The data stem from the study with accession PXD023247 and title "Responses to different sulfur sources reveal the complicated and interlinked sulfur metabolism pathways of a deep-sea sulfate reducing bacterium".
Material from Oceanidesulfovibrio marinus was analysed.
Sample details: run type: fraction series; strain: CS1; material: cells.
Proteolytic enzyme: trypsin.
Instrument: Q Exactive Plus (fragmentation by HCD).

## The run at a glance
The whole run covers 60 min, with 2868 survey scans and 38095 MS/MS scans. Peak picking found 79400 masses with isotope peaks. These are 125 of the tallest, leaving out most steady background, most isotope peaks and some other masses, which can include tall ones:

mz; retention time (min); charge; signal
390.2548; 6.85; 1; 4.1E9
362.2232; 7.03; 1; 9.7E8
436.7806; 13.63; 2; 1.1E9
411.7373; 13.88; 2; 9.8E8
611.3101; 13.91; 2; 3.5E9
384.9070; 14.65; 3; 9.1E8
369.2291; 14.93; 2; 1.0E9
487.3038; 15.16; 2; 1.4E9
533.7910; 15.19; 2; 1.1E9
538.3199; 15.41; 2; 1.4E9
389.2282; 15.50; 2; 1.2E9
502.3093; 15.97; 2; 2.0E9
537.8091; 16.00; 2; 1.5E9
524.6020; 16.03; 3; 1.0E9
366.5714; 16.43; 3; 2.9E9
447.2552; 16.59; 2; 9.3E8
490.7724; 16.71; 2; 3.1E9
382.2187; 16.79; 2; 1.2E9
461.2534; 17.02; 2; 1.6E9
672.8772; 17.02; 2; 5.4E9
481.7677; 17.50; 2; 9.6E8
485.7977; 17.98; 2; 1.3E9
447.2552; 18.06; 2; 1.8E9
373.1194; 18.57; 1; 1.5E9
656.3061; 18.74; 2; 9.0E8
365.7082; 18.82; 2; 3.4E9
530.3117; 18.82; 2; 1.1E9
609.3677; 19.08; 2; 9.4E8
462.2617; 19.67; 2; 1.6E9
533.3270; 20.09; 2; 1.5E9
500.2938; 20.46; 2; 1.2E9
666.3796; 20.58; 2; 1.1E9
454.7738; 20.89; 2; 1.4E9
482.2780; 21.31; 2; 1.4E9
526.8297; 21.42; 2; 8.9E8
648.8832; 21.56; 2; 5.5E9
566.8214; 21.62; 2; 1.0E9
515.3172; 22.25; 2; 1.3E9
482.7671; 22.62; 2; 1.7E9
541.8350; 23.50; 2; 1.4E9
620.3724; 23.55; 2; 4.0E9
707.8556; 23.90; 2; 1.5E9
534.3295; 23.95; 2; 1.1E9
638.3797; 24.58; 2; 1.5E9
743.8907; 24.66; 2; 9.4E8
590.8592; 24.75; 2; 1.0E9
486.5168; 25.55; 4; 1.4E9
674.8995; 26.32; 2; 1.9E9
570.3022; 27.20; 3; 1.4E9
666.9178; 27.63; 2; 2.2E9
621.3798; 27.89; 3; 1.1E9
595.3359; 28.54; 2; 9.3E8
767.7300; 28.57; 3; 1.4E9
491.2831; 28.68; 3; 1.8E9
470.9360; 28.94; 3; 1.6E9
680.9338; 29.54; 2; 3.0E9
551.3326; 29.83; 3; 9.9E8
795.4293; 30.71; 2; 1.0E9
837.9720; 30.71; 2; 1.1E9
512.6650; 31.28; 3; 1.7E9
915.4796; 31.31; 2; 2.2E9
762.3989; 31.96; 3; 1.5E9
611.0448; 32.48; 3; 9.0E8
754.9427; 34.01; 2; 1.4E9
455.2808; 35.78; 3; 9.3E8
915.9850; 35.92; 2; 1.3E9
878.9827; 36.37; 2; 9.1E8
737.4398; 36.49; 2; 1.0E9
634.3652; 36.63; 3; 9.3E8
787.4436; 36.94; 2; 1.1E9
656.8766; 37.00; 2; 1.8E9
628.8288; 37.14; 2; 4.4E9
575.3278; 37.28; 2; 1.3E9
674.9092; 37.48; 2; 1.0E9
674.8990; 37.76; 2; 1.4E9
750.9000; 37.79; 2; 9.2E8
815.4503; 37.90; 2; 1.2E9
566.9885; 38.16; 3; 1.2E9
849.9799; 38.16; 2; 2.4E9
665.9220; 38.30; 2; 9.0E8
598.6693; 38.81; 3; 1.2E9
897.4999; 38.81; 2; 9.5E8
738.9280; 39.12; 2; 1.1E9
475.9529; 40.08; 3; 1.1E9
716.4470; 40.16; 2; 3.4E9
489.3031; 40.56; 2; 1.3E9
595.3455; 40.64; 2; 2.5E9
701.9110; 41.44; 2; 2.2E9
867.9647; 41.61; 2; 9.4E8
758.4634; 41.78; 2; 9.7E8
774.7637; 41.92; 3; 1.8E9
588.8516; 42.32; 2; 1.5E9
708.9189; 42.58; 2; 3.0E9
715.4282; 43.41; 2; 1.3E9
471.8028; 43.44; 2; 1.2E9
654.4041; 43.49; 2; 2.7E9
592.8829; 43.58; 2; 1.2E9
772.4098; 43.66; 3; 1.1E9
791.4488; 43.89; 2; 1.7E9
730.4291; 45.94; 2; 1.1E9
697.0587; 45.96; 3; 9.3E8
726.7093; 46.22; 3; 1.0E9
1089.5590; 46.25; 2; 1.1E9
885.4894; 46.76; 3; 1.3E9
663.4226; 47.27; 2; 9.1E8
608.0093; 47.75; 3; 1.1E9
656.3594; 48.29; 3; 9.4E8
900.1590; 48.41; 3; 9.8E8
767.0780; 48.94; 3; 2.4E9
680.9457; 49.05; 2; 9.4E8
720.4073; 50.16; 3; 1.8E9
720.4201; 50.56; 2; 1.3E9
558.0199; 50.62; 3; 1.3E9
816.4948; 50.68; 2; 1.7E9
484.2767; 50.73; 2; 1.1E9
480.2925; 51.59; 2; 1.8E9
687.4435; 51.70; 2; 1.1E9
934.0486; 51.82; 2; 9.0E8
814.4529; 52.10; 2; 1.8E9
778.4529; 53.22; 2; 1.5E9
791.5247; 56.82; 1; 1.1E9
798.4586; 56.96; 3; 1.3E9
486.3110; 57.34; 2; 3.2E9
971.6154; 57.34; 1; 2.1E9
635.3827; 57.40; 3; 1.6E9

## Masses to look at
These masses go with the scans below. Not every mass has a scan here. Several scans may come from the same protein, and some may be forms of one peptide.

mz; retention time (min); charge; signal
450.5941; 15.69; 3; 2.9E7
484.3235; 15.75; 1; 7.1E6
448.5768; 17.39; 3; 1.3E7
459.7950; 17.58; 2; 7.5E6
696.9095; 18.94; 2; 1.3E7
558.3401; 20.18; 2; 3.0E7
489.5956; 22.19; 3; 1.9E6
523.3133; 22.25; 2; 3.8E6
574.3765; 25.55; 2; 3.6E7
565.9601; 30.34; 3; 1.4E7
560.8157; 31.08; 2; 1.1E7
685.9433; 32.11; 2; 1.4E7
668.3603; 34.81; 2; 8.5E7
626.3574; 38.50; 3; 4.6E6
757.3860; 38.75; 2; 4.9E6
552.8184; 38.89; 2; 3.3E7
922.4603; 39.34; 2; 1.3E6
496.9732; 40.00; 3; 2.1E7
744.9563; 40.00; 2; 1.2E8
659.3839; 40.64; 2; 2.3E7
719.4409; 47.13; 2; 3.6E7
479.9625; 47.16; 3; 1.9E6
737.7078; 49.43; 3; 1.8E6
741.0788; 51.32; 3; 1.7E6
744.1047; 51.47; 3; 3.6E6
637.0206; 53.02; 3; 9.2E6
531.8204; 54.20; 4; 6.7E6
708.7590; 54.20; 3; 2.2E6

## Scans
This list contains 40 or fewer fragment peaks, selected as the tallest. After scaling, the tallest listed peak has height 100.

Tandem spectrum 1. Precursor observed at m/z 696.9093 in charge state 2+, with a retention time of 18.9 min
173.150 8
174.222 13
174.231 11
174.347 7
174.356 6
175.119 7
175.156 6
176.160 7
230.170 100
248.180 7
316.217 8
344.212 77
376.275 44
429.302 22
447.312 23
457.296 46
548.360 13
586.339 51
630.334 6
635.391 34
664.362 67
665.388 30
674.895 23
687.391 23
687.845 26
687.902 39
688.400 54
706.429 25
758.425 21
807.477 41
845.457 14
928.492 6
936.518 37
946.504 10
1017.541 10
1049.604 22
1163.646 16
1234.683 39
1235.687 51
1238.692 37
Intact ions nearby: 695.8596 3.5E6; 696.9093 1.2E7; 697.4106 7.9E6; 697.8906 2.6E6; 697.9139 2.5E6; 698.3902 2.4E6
Fragment assignments:
| m/z | ion |
|---|---|
| 376.275 | y1 |
| 447.312 | y2 |
| 548.360 | y3 |
| 635.391 | y4 |
| 706.429 | y5 |
| 807.477 | y6 |
| 936.518 | y7 |
| 1049.604 | y8 |
| 344.212 | b1 |
| 457.296 | b2 |
| 586.339 | b3 |
| 687.391 | b4 |
| 758.425 | b5 |
| 845.457 | b6 |
| 946.504 | b7 |
| 1017.541 | b8 |
| 928.492 | b7-18 |
| 316.217 | a1 |
| 429.302 | a2 |
| 687.902 | precursor-18^2 |
| 688.400 | precursor-17^2 |
| 230.170 | intact tag |
Proposed sequence: (+229.16)-NIETASTAK(+229.16) [99%]
From: Sigma-54-dependent Fis family transcriptional regulator (DQK91_21600, A0A6P1Z9N8)

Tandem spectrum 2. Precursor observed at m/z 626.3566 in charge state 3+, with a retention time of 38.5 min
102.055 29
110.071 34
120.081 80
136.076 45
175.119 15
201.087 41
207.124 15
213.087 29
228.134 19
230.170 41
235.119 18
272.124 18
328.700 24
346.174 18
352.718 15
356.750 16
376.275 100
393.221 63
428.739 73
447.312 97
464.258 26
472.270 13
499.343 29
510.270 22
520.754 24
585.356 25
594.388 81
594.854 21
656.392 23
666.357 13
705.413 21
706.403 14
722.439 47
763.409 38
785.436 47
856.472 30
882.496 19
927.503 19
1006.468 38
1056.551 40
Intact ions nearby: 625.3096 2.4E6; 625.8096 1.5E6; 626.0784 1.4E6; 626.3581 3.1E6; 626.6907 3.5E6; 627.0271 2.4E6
Fragment assignments:
| m/z | ion |
|---|---|
| 376.275 | y1 |
| 447.312 | y2 |
| 722.439 | y4 |
| 472.270 | b2 |
| 585.356 | b3 |
| 656.392 | b4 |
| 785.436 | b5 |
| 856.472 | b6 |
| 927.503 | b7 |
| 1056.551 | b8 |
| 705.413 | y4-17 |
| 201.087 | internal AE |
| 228.134 | internal VQ |
| 272.124 | internal AEA |
| 102.055 | immonium E |
| 120.081 | immonium F |
| 230.170 | intact tag |
Proposed sequence: (+229.16)-NQIAEAAEVQFAK(+229.16) [99%]
From: TetR/AcrR family transcriptional regulator (E8L03_17660, A0ABX6NKH4)

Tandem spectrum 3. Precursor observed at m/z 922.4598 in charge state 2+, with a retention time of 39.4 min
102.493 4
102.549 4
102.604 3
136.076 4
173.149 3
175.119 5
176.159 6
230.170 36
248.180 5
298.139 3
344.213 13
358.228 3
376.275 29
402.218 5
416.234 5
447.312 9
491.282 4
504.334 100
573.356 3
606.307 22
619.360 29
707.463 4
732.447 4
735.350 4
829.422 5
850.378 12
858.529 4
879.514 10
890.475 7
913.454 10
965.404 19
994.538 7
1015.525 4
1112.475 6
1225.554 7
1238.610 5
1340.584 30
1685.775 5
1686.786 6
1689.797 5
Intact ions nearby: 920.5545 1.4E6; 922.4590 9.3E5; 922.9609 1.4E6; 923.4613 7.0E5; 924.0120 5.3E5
Fragment assignments: -
Proposed sequence: unknown

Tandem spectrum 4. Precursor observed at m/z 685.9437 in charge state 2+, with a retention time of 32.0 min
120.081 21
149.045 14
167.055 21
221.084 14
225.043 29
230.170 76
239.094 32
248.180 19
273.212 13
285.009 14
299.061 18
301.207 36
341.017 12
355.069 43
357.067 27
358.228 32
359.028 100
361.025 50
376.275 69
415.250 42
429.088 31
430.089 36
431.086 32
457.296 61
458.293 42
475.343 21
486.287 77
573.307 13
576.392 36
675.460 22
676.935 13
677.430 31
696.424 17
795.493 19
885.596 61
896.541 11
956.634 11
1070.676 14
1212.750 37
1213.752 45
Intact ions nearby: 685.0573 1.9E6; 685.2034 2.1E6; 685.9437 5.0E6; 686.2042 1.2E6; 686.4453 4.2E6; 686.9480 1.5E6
Fragment assignments:
| m/z | ion |
|---|---|
| 376.275 | y1 |
| 475.343 | y2 |
| 576.392 | y3 |
| 675.460 | y4 |
| 885.596 | y6 |
| 956.634 | y7 |
| 1070.676 | y8 |
| 301.207 | b1 |
| 415.250 | b2 |
| 486.287 | b3 |
| 696.424 | b5 |
| 795.493 | b6 |
| 896.541 | b7 |
| 273.212 | a1 |
| 458.293 | a3 |
| 676.935 | precursor-18^2 |
| 677.430 | precursor-17^2 |
| 230.170 | intact tag |
Proposed sequence: (+229.16)-ANAPIVTVK(+229.16) [99%]
From: Molybdopterin molybdenumtransferase (E8L03_11875, A0ABX6NIR8)

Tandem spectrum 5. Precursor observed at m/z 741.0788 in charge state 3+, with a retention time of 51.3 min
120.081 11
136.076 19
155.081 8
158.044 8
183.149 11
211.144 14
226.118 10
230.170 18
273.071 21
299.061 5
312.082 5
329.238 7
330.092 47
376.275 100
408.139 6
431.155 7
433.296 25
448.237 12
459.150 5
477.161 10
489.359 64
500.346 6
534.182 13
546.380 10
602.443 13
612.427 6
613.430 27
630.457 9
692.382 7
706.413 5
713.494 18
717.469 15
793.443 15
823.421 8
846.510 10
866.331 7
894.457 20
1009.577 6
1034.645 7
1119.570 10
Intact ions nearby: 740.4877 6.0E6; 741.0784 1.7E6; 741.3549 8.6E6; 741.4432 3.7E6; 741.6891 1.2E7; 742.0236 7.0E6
Fragment assignments:
| m/z | ion |
|---|---|
| 376.275 | y1 |
| 433.296 | y2 |
| 546.380 | y3 |
| 706.413 | y4 |
| 793.443 | y5 |
| 692.382 | b4 |
| 823.421 | b5 |
| 894.457 | b6 |
| 1119.570 | b9 |
| 226.118 | internal APG |
| 136.076 | immonium Y |
| 230.170 | intact tag |
Proposed sequence: (+229.16)-LYADMAPGAPLVSC(+57.02)IGK(+229.16) [99%]
From: Glycosyltransferase family 9 protein (E8L03_13900, A0ABX6NJQ9)

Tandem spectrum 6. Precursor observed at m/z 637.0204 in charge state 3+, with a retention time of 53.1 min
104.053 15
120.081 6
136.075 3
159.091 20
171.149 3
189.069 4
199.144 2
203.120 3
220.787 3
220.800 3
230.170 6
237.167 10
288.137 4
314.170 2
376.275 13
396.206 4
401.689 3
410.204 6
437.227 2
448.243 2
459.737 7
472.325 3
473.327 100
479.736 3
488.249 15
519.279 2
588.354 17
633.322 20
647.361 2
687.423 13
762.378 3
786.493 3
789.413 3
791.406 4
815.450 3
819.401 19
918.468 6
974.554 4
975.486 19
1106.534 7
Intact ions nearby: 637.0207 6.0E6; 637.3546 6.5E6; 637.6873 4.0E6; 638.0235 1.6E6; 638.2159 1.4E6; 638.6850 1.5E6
Fragment assignments: -
Proposed sequence: not identified

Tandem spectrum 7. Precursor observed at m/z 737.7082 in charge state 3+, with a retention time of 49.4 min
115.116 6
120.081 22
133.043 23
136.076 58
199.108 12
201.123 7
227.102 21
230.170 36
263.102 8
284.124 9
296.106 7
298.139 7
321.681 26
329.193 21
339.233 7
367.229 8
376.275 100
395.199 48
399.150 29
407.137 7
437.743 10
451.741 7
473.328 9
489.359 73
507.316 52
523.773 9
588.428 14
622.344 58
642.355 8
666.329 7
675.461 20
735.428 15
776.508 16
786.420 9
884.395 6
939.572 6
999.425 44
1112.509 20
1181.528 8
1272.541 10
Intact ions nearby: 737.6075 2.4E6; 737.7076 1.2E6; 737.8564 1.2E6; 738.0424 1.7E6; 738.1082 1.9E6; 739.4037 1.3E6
Fragment assignments:
| m/z | ion |
|---|---|
| 376.275 | y1 |
| 489.359 | y2 |
| 588.428 | y3 |
| 675.461 | y4 |
| 776.508 | y5 |
| 939.572 | y6 |
| 884.395 | b6 |
| 999.425 | b7 |
| 1112.509 | b8 |
| 1272.541 | b9 |
| 263.102 | internal DF |
| 120.081 | immonium F |
| 133.043 | immonium C(cam) |
| 136.076 | immonium Y |
| 230.170 | intact tag |
Proposed sequence: (+229.16)-DGGYDFDIC(+57.02)YTSVLK(+229.16) [99%]
From: 2,3-bisphosphoglycerate-dependent phosphoglycerate mutase (gpmA, A0A6P1Z9N9)

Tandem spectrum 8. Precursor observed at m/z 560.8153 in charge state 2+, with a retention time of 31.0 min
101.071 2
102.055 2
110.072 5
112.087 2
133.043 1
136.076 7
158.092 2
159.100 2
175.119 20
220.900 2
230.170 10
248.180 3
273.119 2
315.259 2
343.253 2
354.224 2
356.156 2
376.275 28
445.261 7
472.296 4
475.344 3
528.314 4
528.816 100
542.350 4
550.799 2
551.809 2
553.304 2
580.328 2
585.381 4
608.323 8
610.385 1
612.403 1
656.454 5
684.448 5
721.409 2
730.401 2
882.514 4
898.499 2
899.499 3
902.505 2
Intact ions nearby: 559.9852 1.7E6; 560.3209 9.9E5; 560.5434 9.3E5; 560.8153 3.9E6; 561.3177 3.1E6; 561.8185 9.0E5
Fragment assignments:
| m/z | ion |
|---|---|
| 175.119 | y1 |
| 343.253 | b1 |
| 472.296 | b2 |
| 585.381 | b3 |
| 684.448 | b4 |
| 158.092 | y1-17 |
| 273.119 | y2-17 |
| 882.514 | b6-64 |
| 315.259 | a1 |
| 656.454 | a4 |
| 528.816 | precursor-64^2 |
| 551.809 | precursor-18^2 |
| 102.055 | immonium E |
| 112.087 | immonium R-17 |
| 230.170 | intact tag |
Proposed sequence: (+229.16)-LELVM(+15.99)DR [99%]
From: Sigma-54-dependent Fis family transcriptional regulator (DQK91_21600, A0A6P1Z9N8)

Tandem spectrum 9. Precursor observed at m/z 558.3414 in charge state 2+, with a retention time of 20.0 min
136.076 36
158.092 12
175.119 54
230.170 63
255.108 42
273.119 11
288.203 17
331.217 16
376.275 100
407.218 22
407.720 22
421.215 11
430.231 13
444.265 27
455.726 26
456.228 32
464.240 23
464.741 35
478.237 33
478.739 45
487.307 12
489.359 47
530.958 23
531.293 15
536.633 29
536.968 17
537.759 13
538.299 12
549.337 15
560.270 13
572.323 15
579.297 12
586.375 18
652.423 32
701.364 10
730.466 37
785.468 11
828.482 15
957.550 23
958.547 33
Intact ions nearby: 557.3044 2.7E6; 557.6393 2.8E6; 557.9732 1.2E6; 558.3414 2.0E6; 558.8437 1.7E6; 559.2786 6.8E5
Fragment assignments:
| m/z | ion |
|---|---|
| 175.119 | y1 |
| 586.375 | y6 |
| 785.468 | y8 |
| 331.217 | b1 |
| 158.092 | y1-17 |
| 549.337 | precursor-18^2 |
| 230.170 | intact tag |
Proposed sequence: (+229.16)-TAQALGIGR [45%]; or another sequence or form [55%]
From: Sigma-54-dependent Fis family transcriptional regulator (DQK91_21600, A0A6P1Z9N8), if the peptide is right

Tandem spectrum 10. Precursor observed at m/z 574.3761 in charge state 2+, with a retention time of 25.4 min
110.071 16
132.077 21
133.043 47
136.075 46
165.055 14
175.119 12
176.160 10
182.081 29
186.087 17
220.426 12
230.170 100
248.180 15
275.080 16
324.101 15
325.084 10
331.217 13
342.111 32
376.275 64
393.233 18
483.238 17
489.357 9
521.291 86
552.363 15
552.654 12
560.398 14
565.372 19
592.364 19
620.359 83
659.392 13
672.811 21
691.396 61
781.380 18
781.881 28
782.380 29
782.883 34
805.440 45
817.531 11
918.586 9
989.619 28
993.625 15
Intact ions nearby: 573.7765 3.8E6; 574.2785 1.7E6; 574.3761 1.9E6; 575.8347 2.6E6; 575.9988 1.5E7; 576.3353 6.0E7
Fragment assignments:
| m/z | ion |
|---|---|
| 376.275 | y1 |
| 489.357 | y2 |
| 560.398 | y3 |
| 817.531 | y6 |
| 331.217 | b1 |
| 659.392 | b5 |
| 565.372 | precursor-18^2 |
| 230.170 | intact tag |
Proposed sequence: (+229.16)-TGTVALK(+229.16) [90%]
From: Acetolactate synthase small subunit (ilvN, A0A6M4X4Z3)

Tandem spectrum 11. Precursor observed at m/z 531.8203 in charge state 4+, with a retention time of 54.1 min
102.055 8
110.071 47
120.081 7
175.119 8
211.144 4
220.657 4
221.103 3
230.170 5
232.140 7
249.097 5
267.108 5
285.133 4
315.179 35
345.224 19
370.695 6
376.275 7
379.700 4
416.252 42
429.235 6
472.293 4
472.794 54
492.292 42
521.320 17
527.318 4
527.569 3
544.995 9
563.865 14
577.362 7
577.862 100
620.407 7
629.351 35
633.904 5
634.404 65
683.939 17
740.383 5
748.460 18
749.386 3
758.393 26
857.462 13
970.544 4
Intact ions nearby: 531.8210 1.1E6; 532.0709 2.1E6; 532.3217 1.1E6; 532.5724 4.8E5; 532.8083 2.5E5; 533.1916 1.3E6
Fragment assignments:
| m/z | ion |
|---|---|
| 175.119 | y1 |
| 232.140 | y2 |
| 345.224 | y3 |
| 492.292 | y4 |
| 629.351 | y5 |
| 315.179 | y5^2 |
| 758.393 | y6 |
| 379.700 | y6^2 |
| 857.462 | y7 |
| 429.235 | y7^2 |
| 970.544 | y8 |
| 416.252 | b3^2 |
| 472.794 | b4^2 |
| 521.320 | b5^2 |
| 577.862 | b6^2 |
| 634.404 | b7^2 |
| 683.939 | b8^2 |
| 748.460 | b9^2 |
| 544.995 | b10^3 |
| 740.383 | y6-18 |
| 370.695 | y6-18^2 |
| 527.318 | precursor-18^4 |
| 211.144 | internal LP |
| 249.097 | internal EH-18 |
| 267.108 | internal EH |
| 285.133 | internal HF |
| 102.055 | immonium E |
| 110.071 | immonium H |
| 120.081 | immonium F |
| 230.170 | intact tag |
| 527.569 | precursor-18^4 iso1 |
Proposed sequence: (+229.16)-K(+229.16)EDLPLLVEHFLGR [99%]
From: Sigma-54-dependent Fis family transcriptional regulator (DQK91_21600, A0A6P1Z9N8)

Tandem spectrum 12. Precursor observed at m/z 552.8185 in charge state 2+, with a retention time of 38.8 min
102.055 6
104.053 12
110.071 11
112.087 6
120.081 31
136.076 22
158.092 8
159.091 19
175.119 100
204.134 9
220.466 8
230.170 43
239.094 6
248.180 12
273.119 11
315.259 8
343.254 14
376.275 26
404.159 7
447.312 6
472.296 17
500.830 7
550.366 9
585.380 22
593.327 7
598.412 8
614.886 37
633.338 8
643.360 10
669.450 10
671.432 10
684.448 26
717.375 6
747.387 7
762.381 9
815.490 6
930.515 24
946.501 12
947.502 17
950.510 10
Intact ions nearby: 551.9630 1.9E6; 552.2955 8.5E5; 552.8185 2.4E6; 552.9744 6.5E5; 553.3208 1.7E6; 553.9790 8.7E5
Compared with scan 8, the neutral mass is about 15.99 Da lighter. Recurring here: that scan's b1, b2, b3, b4 and y1.
Fragment assignments:
| m/z | ion |
|---|---|
| 175.119 | y1 |
| 633.338 | y5 |
| 762.381 | y6 |
| 343.254 | b1 |
| 472.296 | b2 |
| 585.380 | b3 |
| 684.448 | b4 |
| 815.490 | b5 |
| 930.515 | b6 |
| 158.092 | y1-17 |
| 273.119 | y2-17 |
| 404.159 | y3-17 |
| 315.259 | a1 |
| 102.055 | immonium E |
| 104.053 | immonium M |
| 112.087 | immonium R-17 |
| 230.170 | intact tag |
Proposed sequence: (+229.16)-LELVMDR [99%]
From: Sigma-54-dependent Fis family transcriptional regulator (DQK91_21600, A0A6P1Z9N8)

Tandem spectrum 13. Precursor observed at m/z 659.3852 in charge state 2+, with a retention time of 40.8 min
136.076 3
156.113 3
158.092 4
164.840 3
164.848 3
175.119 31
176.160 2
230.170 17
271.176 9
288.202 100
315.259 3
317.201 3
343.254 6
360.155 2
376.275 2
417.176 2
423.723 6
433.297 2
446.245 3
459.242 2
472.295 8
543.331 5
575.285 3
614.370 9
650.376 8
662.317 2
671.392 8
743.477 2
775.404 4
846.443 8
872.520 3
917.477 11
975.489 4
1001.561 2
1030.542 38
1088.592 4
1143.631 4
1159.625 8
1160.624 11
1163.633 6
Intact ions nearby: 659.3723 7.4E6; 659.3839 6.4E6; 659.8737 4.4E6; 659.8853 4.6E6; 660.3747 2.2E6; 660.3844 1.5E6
Fragment assignments:
| m/z | ion |
|---|---|
| 175.119 | y1 |
| 288.202 | y2 |
| 743.477 | y7 |
| 872.520 | y8 |
| 1001.561 | y9 |
| 317.201 | b1 |
| 446.245 | b2 |
| 575.285 | b3 |
| 662.317 | b4 |
| 775.404 | b5 |
| 846.443 | b6 |
| 917.477 | b7 |
| 158.092 | y1-17 |
| 271.176 | y2-17 |
| 650.376 | precursor-18^2 |
| 230.170 | intact tag |
Proposed sequence: (+229.16)-SEESLAAILR [99%]
From: TetR/AcrR family transcriptional regulator (E8L03_01065, A0ABX6NAH6)

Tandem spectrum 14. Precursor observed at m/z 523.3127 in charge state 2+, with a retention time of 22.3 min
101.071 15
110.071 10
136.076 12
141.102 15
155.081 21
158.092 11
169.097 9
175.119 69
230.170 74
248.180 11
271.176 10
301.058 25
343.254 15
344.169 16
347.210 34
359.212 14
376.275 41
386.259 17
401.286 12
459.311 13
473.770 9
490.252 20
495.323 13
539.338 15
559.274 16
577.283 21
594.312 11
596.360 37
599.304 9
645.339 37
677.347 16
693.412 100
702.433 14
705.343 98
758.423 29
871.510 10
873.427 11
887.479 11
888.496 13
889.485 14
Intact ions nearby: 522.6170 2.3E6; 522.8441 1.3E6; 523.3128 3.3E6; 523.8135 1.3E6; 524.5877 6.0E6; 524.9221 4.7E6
Fragment assignments:
| m/z | ion |
|---|---|
| 175.119 | y1 |
| 401.286 | y3 |
| 645.339 | b4 |
| 758.423 | b5 |
| 871.510 | b6 |
| 158.092 | y1-17 |
| 271.176 | y2-17 |
| 230.170 | intact tag |
Proposed sequence: (+229.16)-ATNELLR [95%]
From: TetR/AcrR family transcriptional regulator (E8L03_01065, A0ABX6NAH6)

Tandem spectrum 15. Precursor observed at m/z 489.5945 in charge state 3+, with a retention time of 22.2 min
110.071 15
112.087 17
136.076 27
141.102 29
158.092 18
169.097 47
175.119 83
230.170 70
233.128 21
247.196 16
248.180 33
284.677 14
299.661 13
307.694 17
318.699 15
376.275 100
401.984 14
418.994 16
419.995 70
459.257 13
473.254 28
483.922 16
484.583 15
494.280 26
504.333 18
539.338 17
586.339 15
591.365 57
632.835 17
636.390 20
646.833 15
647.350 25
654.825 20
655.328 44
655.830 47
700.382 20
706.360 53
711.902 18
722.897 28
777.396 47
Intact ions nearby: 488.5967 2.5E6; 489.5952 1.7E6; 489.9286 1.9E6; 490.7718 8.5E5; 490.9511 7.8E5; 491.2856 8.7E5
Fragment assignments: -
Proposed sequence: unidentified

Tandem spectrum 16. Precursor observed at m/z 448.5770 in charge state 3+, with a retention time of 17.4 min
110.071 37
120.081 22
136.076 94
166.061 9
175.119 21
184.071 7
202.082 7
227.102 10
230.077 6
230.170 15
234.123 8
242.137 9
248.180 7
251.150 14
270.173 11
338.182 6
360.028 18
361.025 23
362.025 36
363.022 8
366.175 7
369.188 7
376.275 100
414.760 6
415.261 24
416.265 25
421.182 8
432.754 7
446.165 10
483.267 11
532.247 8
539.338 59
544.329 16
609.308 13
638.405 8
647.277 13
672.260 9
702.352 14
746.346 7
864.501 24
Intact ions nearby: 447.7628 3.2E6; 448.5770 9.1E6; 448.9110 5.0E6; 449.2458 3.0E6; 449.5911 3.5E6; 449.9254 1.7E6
Fragment assignments:
| m/z | ion |
|---|---|
| 376.275 | y1 |
| 539.338 | y2 |
| 270.173 | y2^2 |
| 638.405 | y3 |
| 864.501 | y5 |
| 432.754 | y5^2 |
| 230.077 | b2 |
| 202.082 | a2 |
| 227.102 | internal PE |
| 251.150 | internal IH |
| 366.175 | internal DIH |
| 110.071 | immonium H |
| 136.076 | immonium Y |
| 230.170 | intact tag |
Proposed sequence: NDIHPEVYK(+229.16) [99%]
From: Large ribosomal subunit protein bL31 (rpmE, A0A6P1ZBY8)

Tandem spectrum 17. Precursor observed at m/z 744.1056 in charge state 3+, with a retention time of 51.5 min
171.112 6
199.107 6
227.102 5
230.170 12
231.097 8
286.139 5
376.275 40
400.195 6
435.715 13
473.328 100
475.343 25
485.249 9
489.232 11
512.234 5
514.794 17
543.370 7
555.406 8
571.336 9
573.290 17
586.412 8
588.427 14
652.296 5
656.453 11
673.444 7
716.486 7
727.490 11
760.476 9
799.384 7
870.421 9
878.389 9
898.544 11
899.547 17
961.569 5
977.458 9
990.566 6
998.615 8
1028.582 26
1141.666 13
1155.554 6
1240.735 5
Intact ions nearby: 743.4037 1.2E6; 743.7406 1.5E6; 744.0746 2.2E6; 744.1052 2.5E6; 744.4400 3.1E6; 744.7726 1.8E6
Fragment assignments:
| m/z | ion |
|---|---|
| 376.275 | y1 |
| 473.328 | y2 |
| 586.412 | y3 |
| 673.444 | y4 |
| 760.476 | y5 |
| 990.566 | y7 |
| 543.370 | b3 |
| 656.453 | b4 |
| 727.490 | b5 |
| 1028.582 | b8 |
| 1141.666 | b9 |
| 1240.735 | b10 |
| 171.112 | internal GL |
| 231.097 | internal TE |
| 286.139 | internal N(+0.98)GL |
| 230.170 | intact tag |
Proposed sequence: (+229.16)-SLILAEN(+0.98)GLVTESSLPK(+229.16) [95%]
From: Sigma-54-dependent Fis family transcriptional regulator (DQK91_21600, A0A6P1Z9N8)

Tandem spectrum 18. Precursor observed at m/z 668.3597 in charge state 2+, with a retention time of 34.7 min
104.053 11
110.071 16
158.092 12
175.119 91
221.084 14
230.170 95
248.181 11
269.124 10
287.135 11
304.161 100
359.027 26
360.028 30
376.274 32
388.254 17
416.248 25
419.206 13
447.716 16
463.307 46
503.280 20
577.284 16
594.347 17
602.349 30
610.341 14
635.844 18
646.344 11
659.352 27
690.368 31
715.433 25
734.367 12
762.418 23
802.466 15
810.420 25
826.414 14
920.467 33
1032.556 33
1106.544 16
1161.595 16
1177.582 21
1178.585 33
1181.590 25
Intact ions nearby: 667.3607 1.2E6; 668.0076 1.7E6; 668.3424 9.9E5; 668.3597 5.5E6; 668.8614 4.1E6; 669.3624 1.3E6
Fragment assignments:
| m/z | ion |
|---|---|
| 175.119 | y1 |
| 304.161 | y2 |
| 734.367 | y6 |
| 920.467 | y8 |
| 416.248 | b1 |
| 503.280 | b2 |
| 602.349 | b3 |
| 715.433 | b4 |
| 802.466 | b5 |
| 1032.556 | b7 |
| 1161.595 | b8 |
| 158.092 | y1-17 |
| 287.135 | y2-17 |
| 388.254 | a1 |
| 659.352 | precursor-18^2 |
| 230.170 | intact tag |
Proposed sequence: (+229.16)-WSVLSTEER [99%]
From: Na(+)/H(+) antiporter subunit D (E8L03_01100, A0ABX6NBI7)

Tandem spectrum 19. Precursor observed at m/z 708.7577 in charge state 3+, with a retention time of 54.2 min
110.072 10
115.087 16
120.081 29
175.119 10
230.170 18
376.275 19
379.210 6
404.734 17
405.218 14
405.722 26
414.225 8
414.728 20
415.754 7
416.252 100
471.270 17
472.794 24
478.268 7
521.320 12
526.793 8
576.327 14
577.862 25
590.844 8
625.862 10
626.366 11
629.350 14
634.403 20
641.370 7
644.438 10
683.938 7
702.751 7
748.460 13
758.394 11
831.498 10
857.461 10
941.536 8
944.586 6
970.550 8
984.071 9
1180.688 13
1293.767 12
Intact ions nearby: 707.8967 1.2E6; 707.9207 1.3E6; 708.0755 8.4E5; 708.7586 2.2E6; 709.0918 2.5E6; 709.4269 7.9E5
Same neutral mass as scan 11, in a different charge state and at about the same time. Recurring here: scan 11's b7^2, b8^2, b9^2, y1, y5, y6, y7 and y8.
Fragment assignments:
| m/z | ion |
|---|---|
| 175.119 | y1 |
| 629.350 | y5 |
| 758.394 | y6 |
| 857.461 | y7 |
| 970.550 | y8 |
| 1180.688 | y10 |
| 590.844 | y10^2 |
| 1293.767 | y11 |
| 831.498 | b3 |
| 416.252 | b3^2 |
| 944.586 | b4 |
| 472.794 | b4^2 |
| 521.320 | b5^2 |
| 577.862 | b6^2 |
| 634.403 | b7^2 |
| 683.938 | b8^2 |
| 748.460 | b9^2 |
| 702.751 | precursor-18^3 |
| 110.072 | immonium H |
| 120.081 | immonium F |
| 230.170 | intact tag |
Proposed sequence: (+229.16)-K(+229.16)EDLPLLVEHFLGR [98%]
From: Sigma-54-dependent Fis family transcriptional regulator (DQK91_21600, A0A6P1Z9N8)

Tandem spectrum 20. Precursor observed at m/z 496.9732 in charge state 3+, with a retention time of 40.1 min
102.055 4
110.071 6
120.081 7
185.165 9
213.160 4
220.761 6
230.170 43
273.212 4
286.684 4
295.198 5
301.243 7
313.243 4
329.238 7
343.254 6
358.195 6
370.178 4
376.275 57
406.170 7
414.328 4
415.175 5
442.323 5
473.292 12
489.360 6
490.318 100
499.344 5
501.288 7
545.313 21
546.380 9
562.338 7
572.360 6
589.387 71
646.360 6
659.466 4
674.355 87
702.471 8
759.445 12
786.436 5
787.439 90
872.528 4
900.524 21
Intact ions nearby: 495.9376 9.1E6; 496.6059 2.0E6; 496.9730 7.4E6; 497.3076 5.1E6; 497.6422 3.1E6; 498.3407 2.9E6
Fragment assignments:
| m/z | ion |
|---|---|
| 376.275 | y1 |
| 490.318 | y2 |
| 589.387 | y3 |
| 295.198 | y3^2 |
| 702.471 | y4 |
| 343.254 | b1 |
| 545.313 | b3 |
| 674.355 | b4 |
| 787.439 | b5 |
| 900.524 | b6 |
| 473.292 | y2-17 |
| 572.360 | y3-17 |
| 286.684 | y3-17^2 |
| 646.360 | a4 |
| 759.445 | a5 |
| 872.528 | a6 |
| 185.165 | internal IV-28 |
| 213.160 | internal IV |
| 102.055 | immonium E |
| 230.170 | intact tag |
Proposed sequence: (+229.16)-LSDELIVNK(+229.16) [99%]
From: Na(+)/H(+) antiporter subunit D (E8L03_01100, A0ABX6NBI7)

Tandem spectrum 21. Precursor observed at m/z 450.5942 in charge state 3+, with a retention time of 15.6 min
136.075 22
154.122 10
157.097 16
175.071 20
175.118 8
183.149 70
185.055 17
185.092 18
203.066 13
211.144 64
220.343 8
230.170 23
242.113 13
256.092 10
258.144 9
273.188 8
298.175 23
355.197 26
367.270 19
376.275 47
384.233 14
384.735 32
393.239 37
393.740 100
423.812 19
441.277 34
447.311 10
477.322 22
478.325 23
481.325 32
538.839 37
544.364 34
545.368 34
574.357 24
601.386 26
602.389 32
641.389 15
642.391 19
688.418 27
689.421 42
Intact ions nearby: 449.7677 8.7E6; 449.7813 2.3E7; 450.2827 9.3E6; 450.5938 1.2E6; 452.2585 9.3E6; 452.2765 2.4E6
Fragment assignments: -
Proposed sequence: unknown

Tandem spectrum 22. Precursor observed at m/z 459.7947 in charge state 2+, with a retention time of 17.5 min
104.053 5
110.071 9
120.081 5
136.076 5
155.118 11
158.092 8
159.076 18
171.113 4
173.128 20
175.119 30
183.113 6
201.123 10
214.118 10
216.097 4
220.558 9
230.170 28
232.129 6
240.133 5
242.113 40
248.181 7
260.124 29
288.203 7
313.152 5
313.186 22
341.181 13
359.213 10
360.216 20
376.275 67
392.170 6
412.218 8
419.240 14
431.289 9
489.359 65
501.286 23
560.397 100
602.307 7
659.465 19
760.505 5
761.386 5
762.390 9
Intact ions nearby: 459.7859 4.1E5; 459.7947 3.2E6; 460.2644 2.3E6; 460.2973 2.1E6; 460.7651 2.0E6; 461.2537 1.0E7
Relative to scan 10, the neutral mass is about 229.16 Da lighter. Recurring here: scan 10's y1, y2 and y3.
Fragment assignments:
| m/z | ion |
|---|---|
| 376.275 | y1 |
| 489.359 | y2 |
| 560.397 | y3 |
| 659.465 | y4 |
| 760.505 | y5 |
| 159.076 | b2 |
| 260.124 | b3 |
| 242.113 | b3-18 |
| 341.181 | b4-18 |
| 412.218 | b5-18 |
| 232.129 | a3 |
| 171.113 | internal VA |
| 173.128 | internal TV-28 |
| 183.113 | internal TV-18 |
| 201.123 | internal TV |
| 230.170 | intact tag |
Proposed sequence: TGTVALK(+229.16) [99%]
From: Acetolactate synthase small subunit (ilvN, A0A6M4X4Z3)

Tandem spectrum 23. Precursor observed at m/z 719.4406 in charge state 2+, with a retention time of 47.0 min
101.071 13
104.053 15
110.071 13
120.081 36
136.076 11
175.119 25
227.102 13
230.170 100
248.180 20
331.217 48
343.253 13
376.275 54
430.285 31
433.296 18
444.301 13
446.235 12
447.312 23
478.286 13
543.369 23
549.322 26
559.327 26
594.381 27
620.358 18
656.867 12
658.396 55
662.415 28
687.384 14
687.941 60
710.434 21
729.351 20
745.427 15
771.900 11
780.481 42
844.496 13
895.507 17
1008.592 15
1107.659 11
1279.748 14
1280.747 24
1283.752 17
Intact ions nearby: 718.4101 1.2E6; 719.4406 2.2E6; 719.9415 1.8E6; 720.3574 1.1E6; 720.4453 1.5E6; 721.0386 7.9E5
Fragment assignments:
| m/z | ion |
|---|---|
| 376.275 | y1 |
| 447.312 | y2 |
| 594.381 | y3 |
| 780.481 | y5 |
| 895.507 | y6 |
| 1008.592 | y7 |
| 1107.659 | y8 |
| 331.217 | b1 |
| 430.285 | b2 |
| 543.369 | b3 |
| 658.396 | b4 |
| 745.427 | b5 |
| 844.496 | b6 |
| 710.434 | precursor-18^2 |
| 120.081 | immonium F |
| 230.170 | intact tag |
Proposed sequence: (+229.16)-TVLDSVFAK(+229.16) [99%]
From: TetR/AcrR family transcriptional regulator (E8L03_01065, A0ABX6NAH6)

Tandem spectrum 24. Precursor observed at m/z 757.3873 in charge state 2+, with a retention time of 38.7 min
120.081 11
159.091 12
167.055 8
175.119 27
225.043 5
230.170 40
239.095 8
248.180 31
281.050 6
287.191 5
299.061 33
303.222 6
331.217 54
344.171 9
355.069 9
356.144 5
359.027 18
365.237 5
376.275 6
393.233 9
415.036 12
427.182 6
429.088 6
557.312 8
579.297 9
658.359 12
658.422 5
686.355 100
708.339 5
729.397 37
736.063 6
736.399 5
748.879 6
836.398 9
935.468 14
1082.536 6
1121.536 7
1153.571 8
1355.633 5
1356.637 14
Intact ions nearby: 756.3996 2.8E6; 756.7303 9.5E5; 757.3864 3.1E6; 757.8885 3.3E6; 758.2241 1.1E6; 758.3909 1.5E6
Fragment assignments:
| m/z | ion |
|---|---|
| 175.119 | y1 |
| 1121.536 | y9 |
| 393.233 | b1 |
| 579.297 | b3 |
| 708.339 | b4 |
| 836.398 | b5 |
| 935.468 | b6 |
| 1082.536 | b7 |
| 1153.571 | b8 |
| 344.171 | y2-17 |
| 365.237 | a1 |
| 120.081 | immonium F |
| 159.091 | immonium W |
| 230.170 | intact tag |
Proposed sequence: (+229.16)-YGEEQVFAWR [99%]
From: 2,3-bisphosphoglycerate-dependent phosphoglycerate mutase (gpmA, A0A6P1Z9N9)

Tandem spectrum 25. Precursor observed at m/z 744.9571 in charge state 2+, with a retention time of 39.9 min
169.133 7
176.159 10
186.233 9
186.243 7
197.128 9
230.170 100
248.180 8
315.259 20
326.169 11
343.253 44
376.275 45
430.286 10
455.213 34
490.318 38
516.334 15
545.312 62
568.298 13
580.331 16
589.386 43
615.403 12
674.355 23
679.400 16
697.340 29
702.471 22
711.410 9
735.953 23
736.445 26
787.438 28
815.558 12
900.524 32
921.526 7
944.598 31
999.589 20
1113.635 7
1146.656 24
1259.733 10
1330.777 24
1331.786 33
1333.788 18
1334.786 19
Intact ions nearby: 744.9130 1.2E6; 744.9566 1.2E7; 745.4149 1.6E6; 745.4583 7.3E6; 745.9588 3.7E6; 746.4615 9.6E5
Same neutral mass as scan 20, in a different charge state and at about the same time. Shared peaks include that scan's b3, b4, b5, b6, y1, y2, y3 and y4.
Fragment assignments:
| m/z | ion |
|---|---|
| 376.275 | y1 |
| 490.318 | y2 |
| 589.386 | y3 |
| 702.471 | y4 |
| 815.558 | y5 |
| 944.598 | y6 |
| 1146.656 | y8 |
| 343.253 | b1 |
| 430.286 | b2 |
| 545.312 | b3 |
| 674.355 | b4 |
| 787.438 | b5 |
| 900.524 | b6 |
| 999.589 | b7 |
| 1113.635 | b8 |
| 315.259 | a1 |
| 735.953 | precursor-18^2 |
| 736.445 | precursor-17^2 |
| 230.170 | intact tag |
Proposed sequence: (+229.16)-LSDELIVNK(+229.16) [99%]
From: Na(+)/H(+) antiporter subunit D (E8L03_01100, A0ABX6NBI7)

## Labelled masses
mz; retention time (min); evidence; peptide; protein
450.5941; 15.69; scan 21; no label; -
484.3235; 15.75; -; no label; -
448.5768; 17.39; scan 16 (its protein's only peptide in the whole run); NDIHPEVYK(+229.16); rpmE (rests on one peptide)
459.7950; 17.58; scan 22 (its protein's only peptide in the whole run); TGTVALK(+229.16); ilvN (rests on one peptide)
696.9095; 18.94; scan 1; (+229.16)-NIETASTAK(+229.16); Sigma-54-dependent Fis family transcriptional regulator (A0A6P1Z9N8)
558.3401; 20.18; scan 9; (+229.16)-TAQALGIGR (only a guess); Sigma-54-dependent Fis family transcriptional regulator (A0A6P1Z9N8), if the peptide is right
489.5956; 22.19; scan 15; no label; -
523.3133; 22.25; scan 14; (+229.16)-ATNELLR; TetR/AcrR family transcriptional regulator (A0ABX6NAH6)
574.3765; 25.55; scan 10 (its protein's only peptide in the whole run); (+229.16)-TGTVALK(+229.16); ilvN (rests on one peptide)
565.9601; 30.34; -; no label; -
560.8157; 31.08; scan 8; (+229.16)-LELVM(+15.99)DR; Sigma-54-dependent Fis family transcriptional regulator (A0A6P1Z9N8)
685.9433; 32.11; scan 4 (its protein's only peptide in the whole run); (+229.16)-ANAPIVTVK(+229.16); Molybdopterin molybdenumtransferase (A0ABX6NIR8) (rests on one peptide)
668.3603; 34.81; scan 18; (+229.16)-WSVLSTEER; Na(+)/H(+) antiporter subunit D (A0ABX6NBI7)
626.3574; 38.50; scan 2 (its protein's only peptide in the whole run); (+229.16)-NQIAEAAEVQFAK(+229.16); TetR/AcrR family transcriptional regulator (A0ABX6NKH4) (rests on one peptide)
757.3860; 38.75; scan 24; (+229.16)-YGEEQVFAWR; gpmA
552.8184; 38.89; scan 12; (+229.16)-LELVMDR; Sigma-54-dependent Fis family transcriptional regulator (A0A6P1Z9N8)
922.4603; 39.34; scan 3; no label; -
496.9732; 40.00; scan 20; (+229.16)-LSDELIVNK(+229.16); Na(+)/H(+) antiporter subunit D (A0ABX6NBI7)
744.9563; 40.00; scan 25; (+229.16)-LSDELIVNK(+229.16); Na(+)/H(+) antiporter subunit D (A0ABX6NBI7)
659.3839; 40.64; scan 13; (+229.16)-SEESLAAILR; TetR/AcrR family transcriptional regulator (A0ABX6NAH6)
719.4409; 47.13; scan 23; (+229.16)-TVLDSVFAK(+229.16); TetR/AcrR family transcriptional regulator (A0ABX6NAH6)
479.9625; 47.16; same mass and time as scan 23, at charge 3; (+229.16)-TVLDSVFAK(+229.16); TetR/AcrR family transcriptional regulator (A0ABX6NAH6)
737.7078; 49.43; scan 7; (+229.16)-DGGYDFDIC(+57.02)YTSVLK(+229.16); gpmA
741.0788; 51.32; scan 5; (+229.16)-LYADMAPGAPLVSC(+57.02)IGK(+229.16); Glycosyltransferase family 9 protein (A0ABX6NJQ9)
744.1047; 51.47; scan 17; (+229.16)-SLILAEN(+0.98)GLVTESSLPK(+229.16); Sigma-54-dependent Fis family transcriptional regulator (A0A6P1Z9N8)
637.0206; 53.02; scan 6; no label; -
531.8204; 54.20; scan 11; (+229.16)-K(+229.16)EDLPLLVEHFLGR; Sigma-54-dependent Fis family transcriptional regulator (A0A6P1Z9N8)
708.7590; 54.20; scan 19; (+229.16)-K(+229.16)EDLPLLVEHFLGR; Sigma-54-dependent Fis family transcriptional regulator (A0A6P1Z9N8)

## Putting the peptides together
- Scans 1, 8, 11, 12, 17 and 19: 4 peptides of Sigma-54-dependent Fis family transcriptional regulator (DQK91_21600, A0A6P1Z9N8). These scans cover residues 30-38, 112-118, 320-333 and 370-386 of its 449 residues. Scan 9 may belong here too.
- Scans 7 and 24: 2 peptides of 2,3-bisphosphoglycerate-dependent phosphoglycerate mutase (gpmA, A0A6P1Z9N9). These scans cover residues 45-59 and 105-114 of its 247 residues.
- Scans 13, 14 and 23: 3 peptides of TetR/AcrR family transcriptional regulator (E8L03_01065, A0ABX6NAH6). These scans cover residues 11-27 and 131-139 of its 196 residues.
- Scans 18, 20 and 25: 2 peptides of Na(+)/H(+) antiporter subunit D (E8L03_01100, A0ABX6NBI7). These scans cover residues 511-519 and 544-552 of its 591 residues.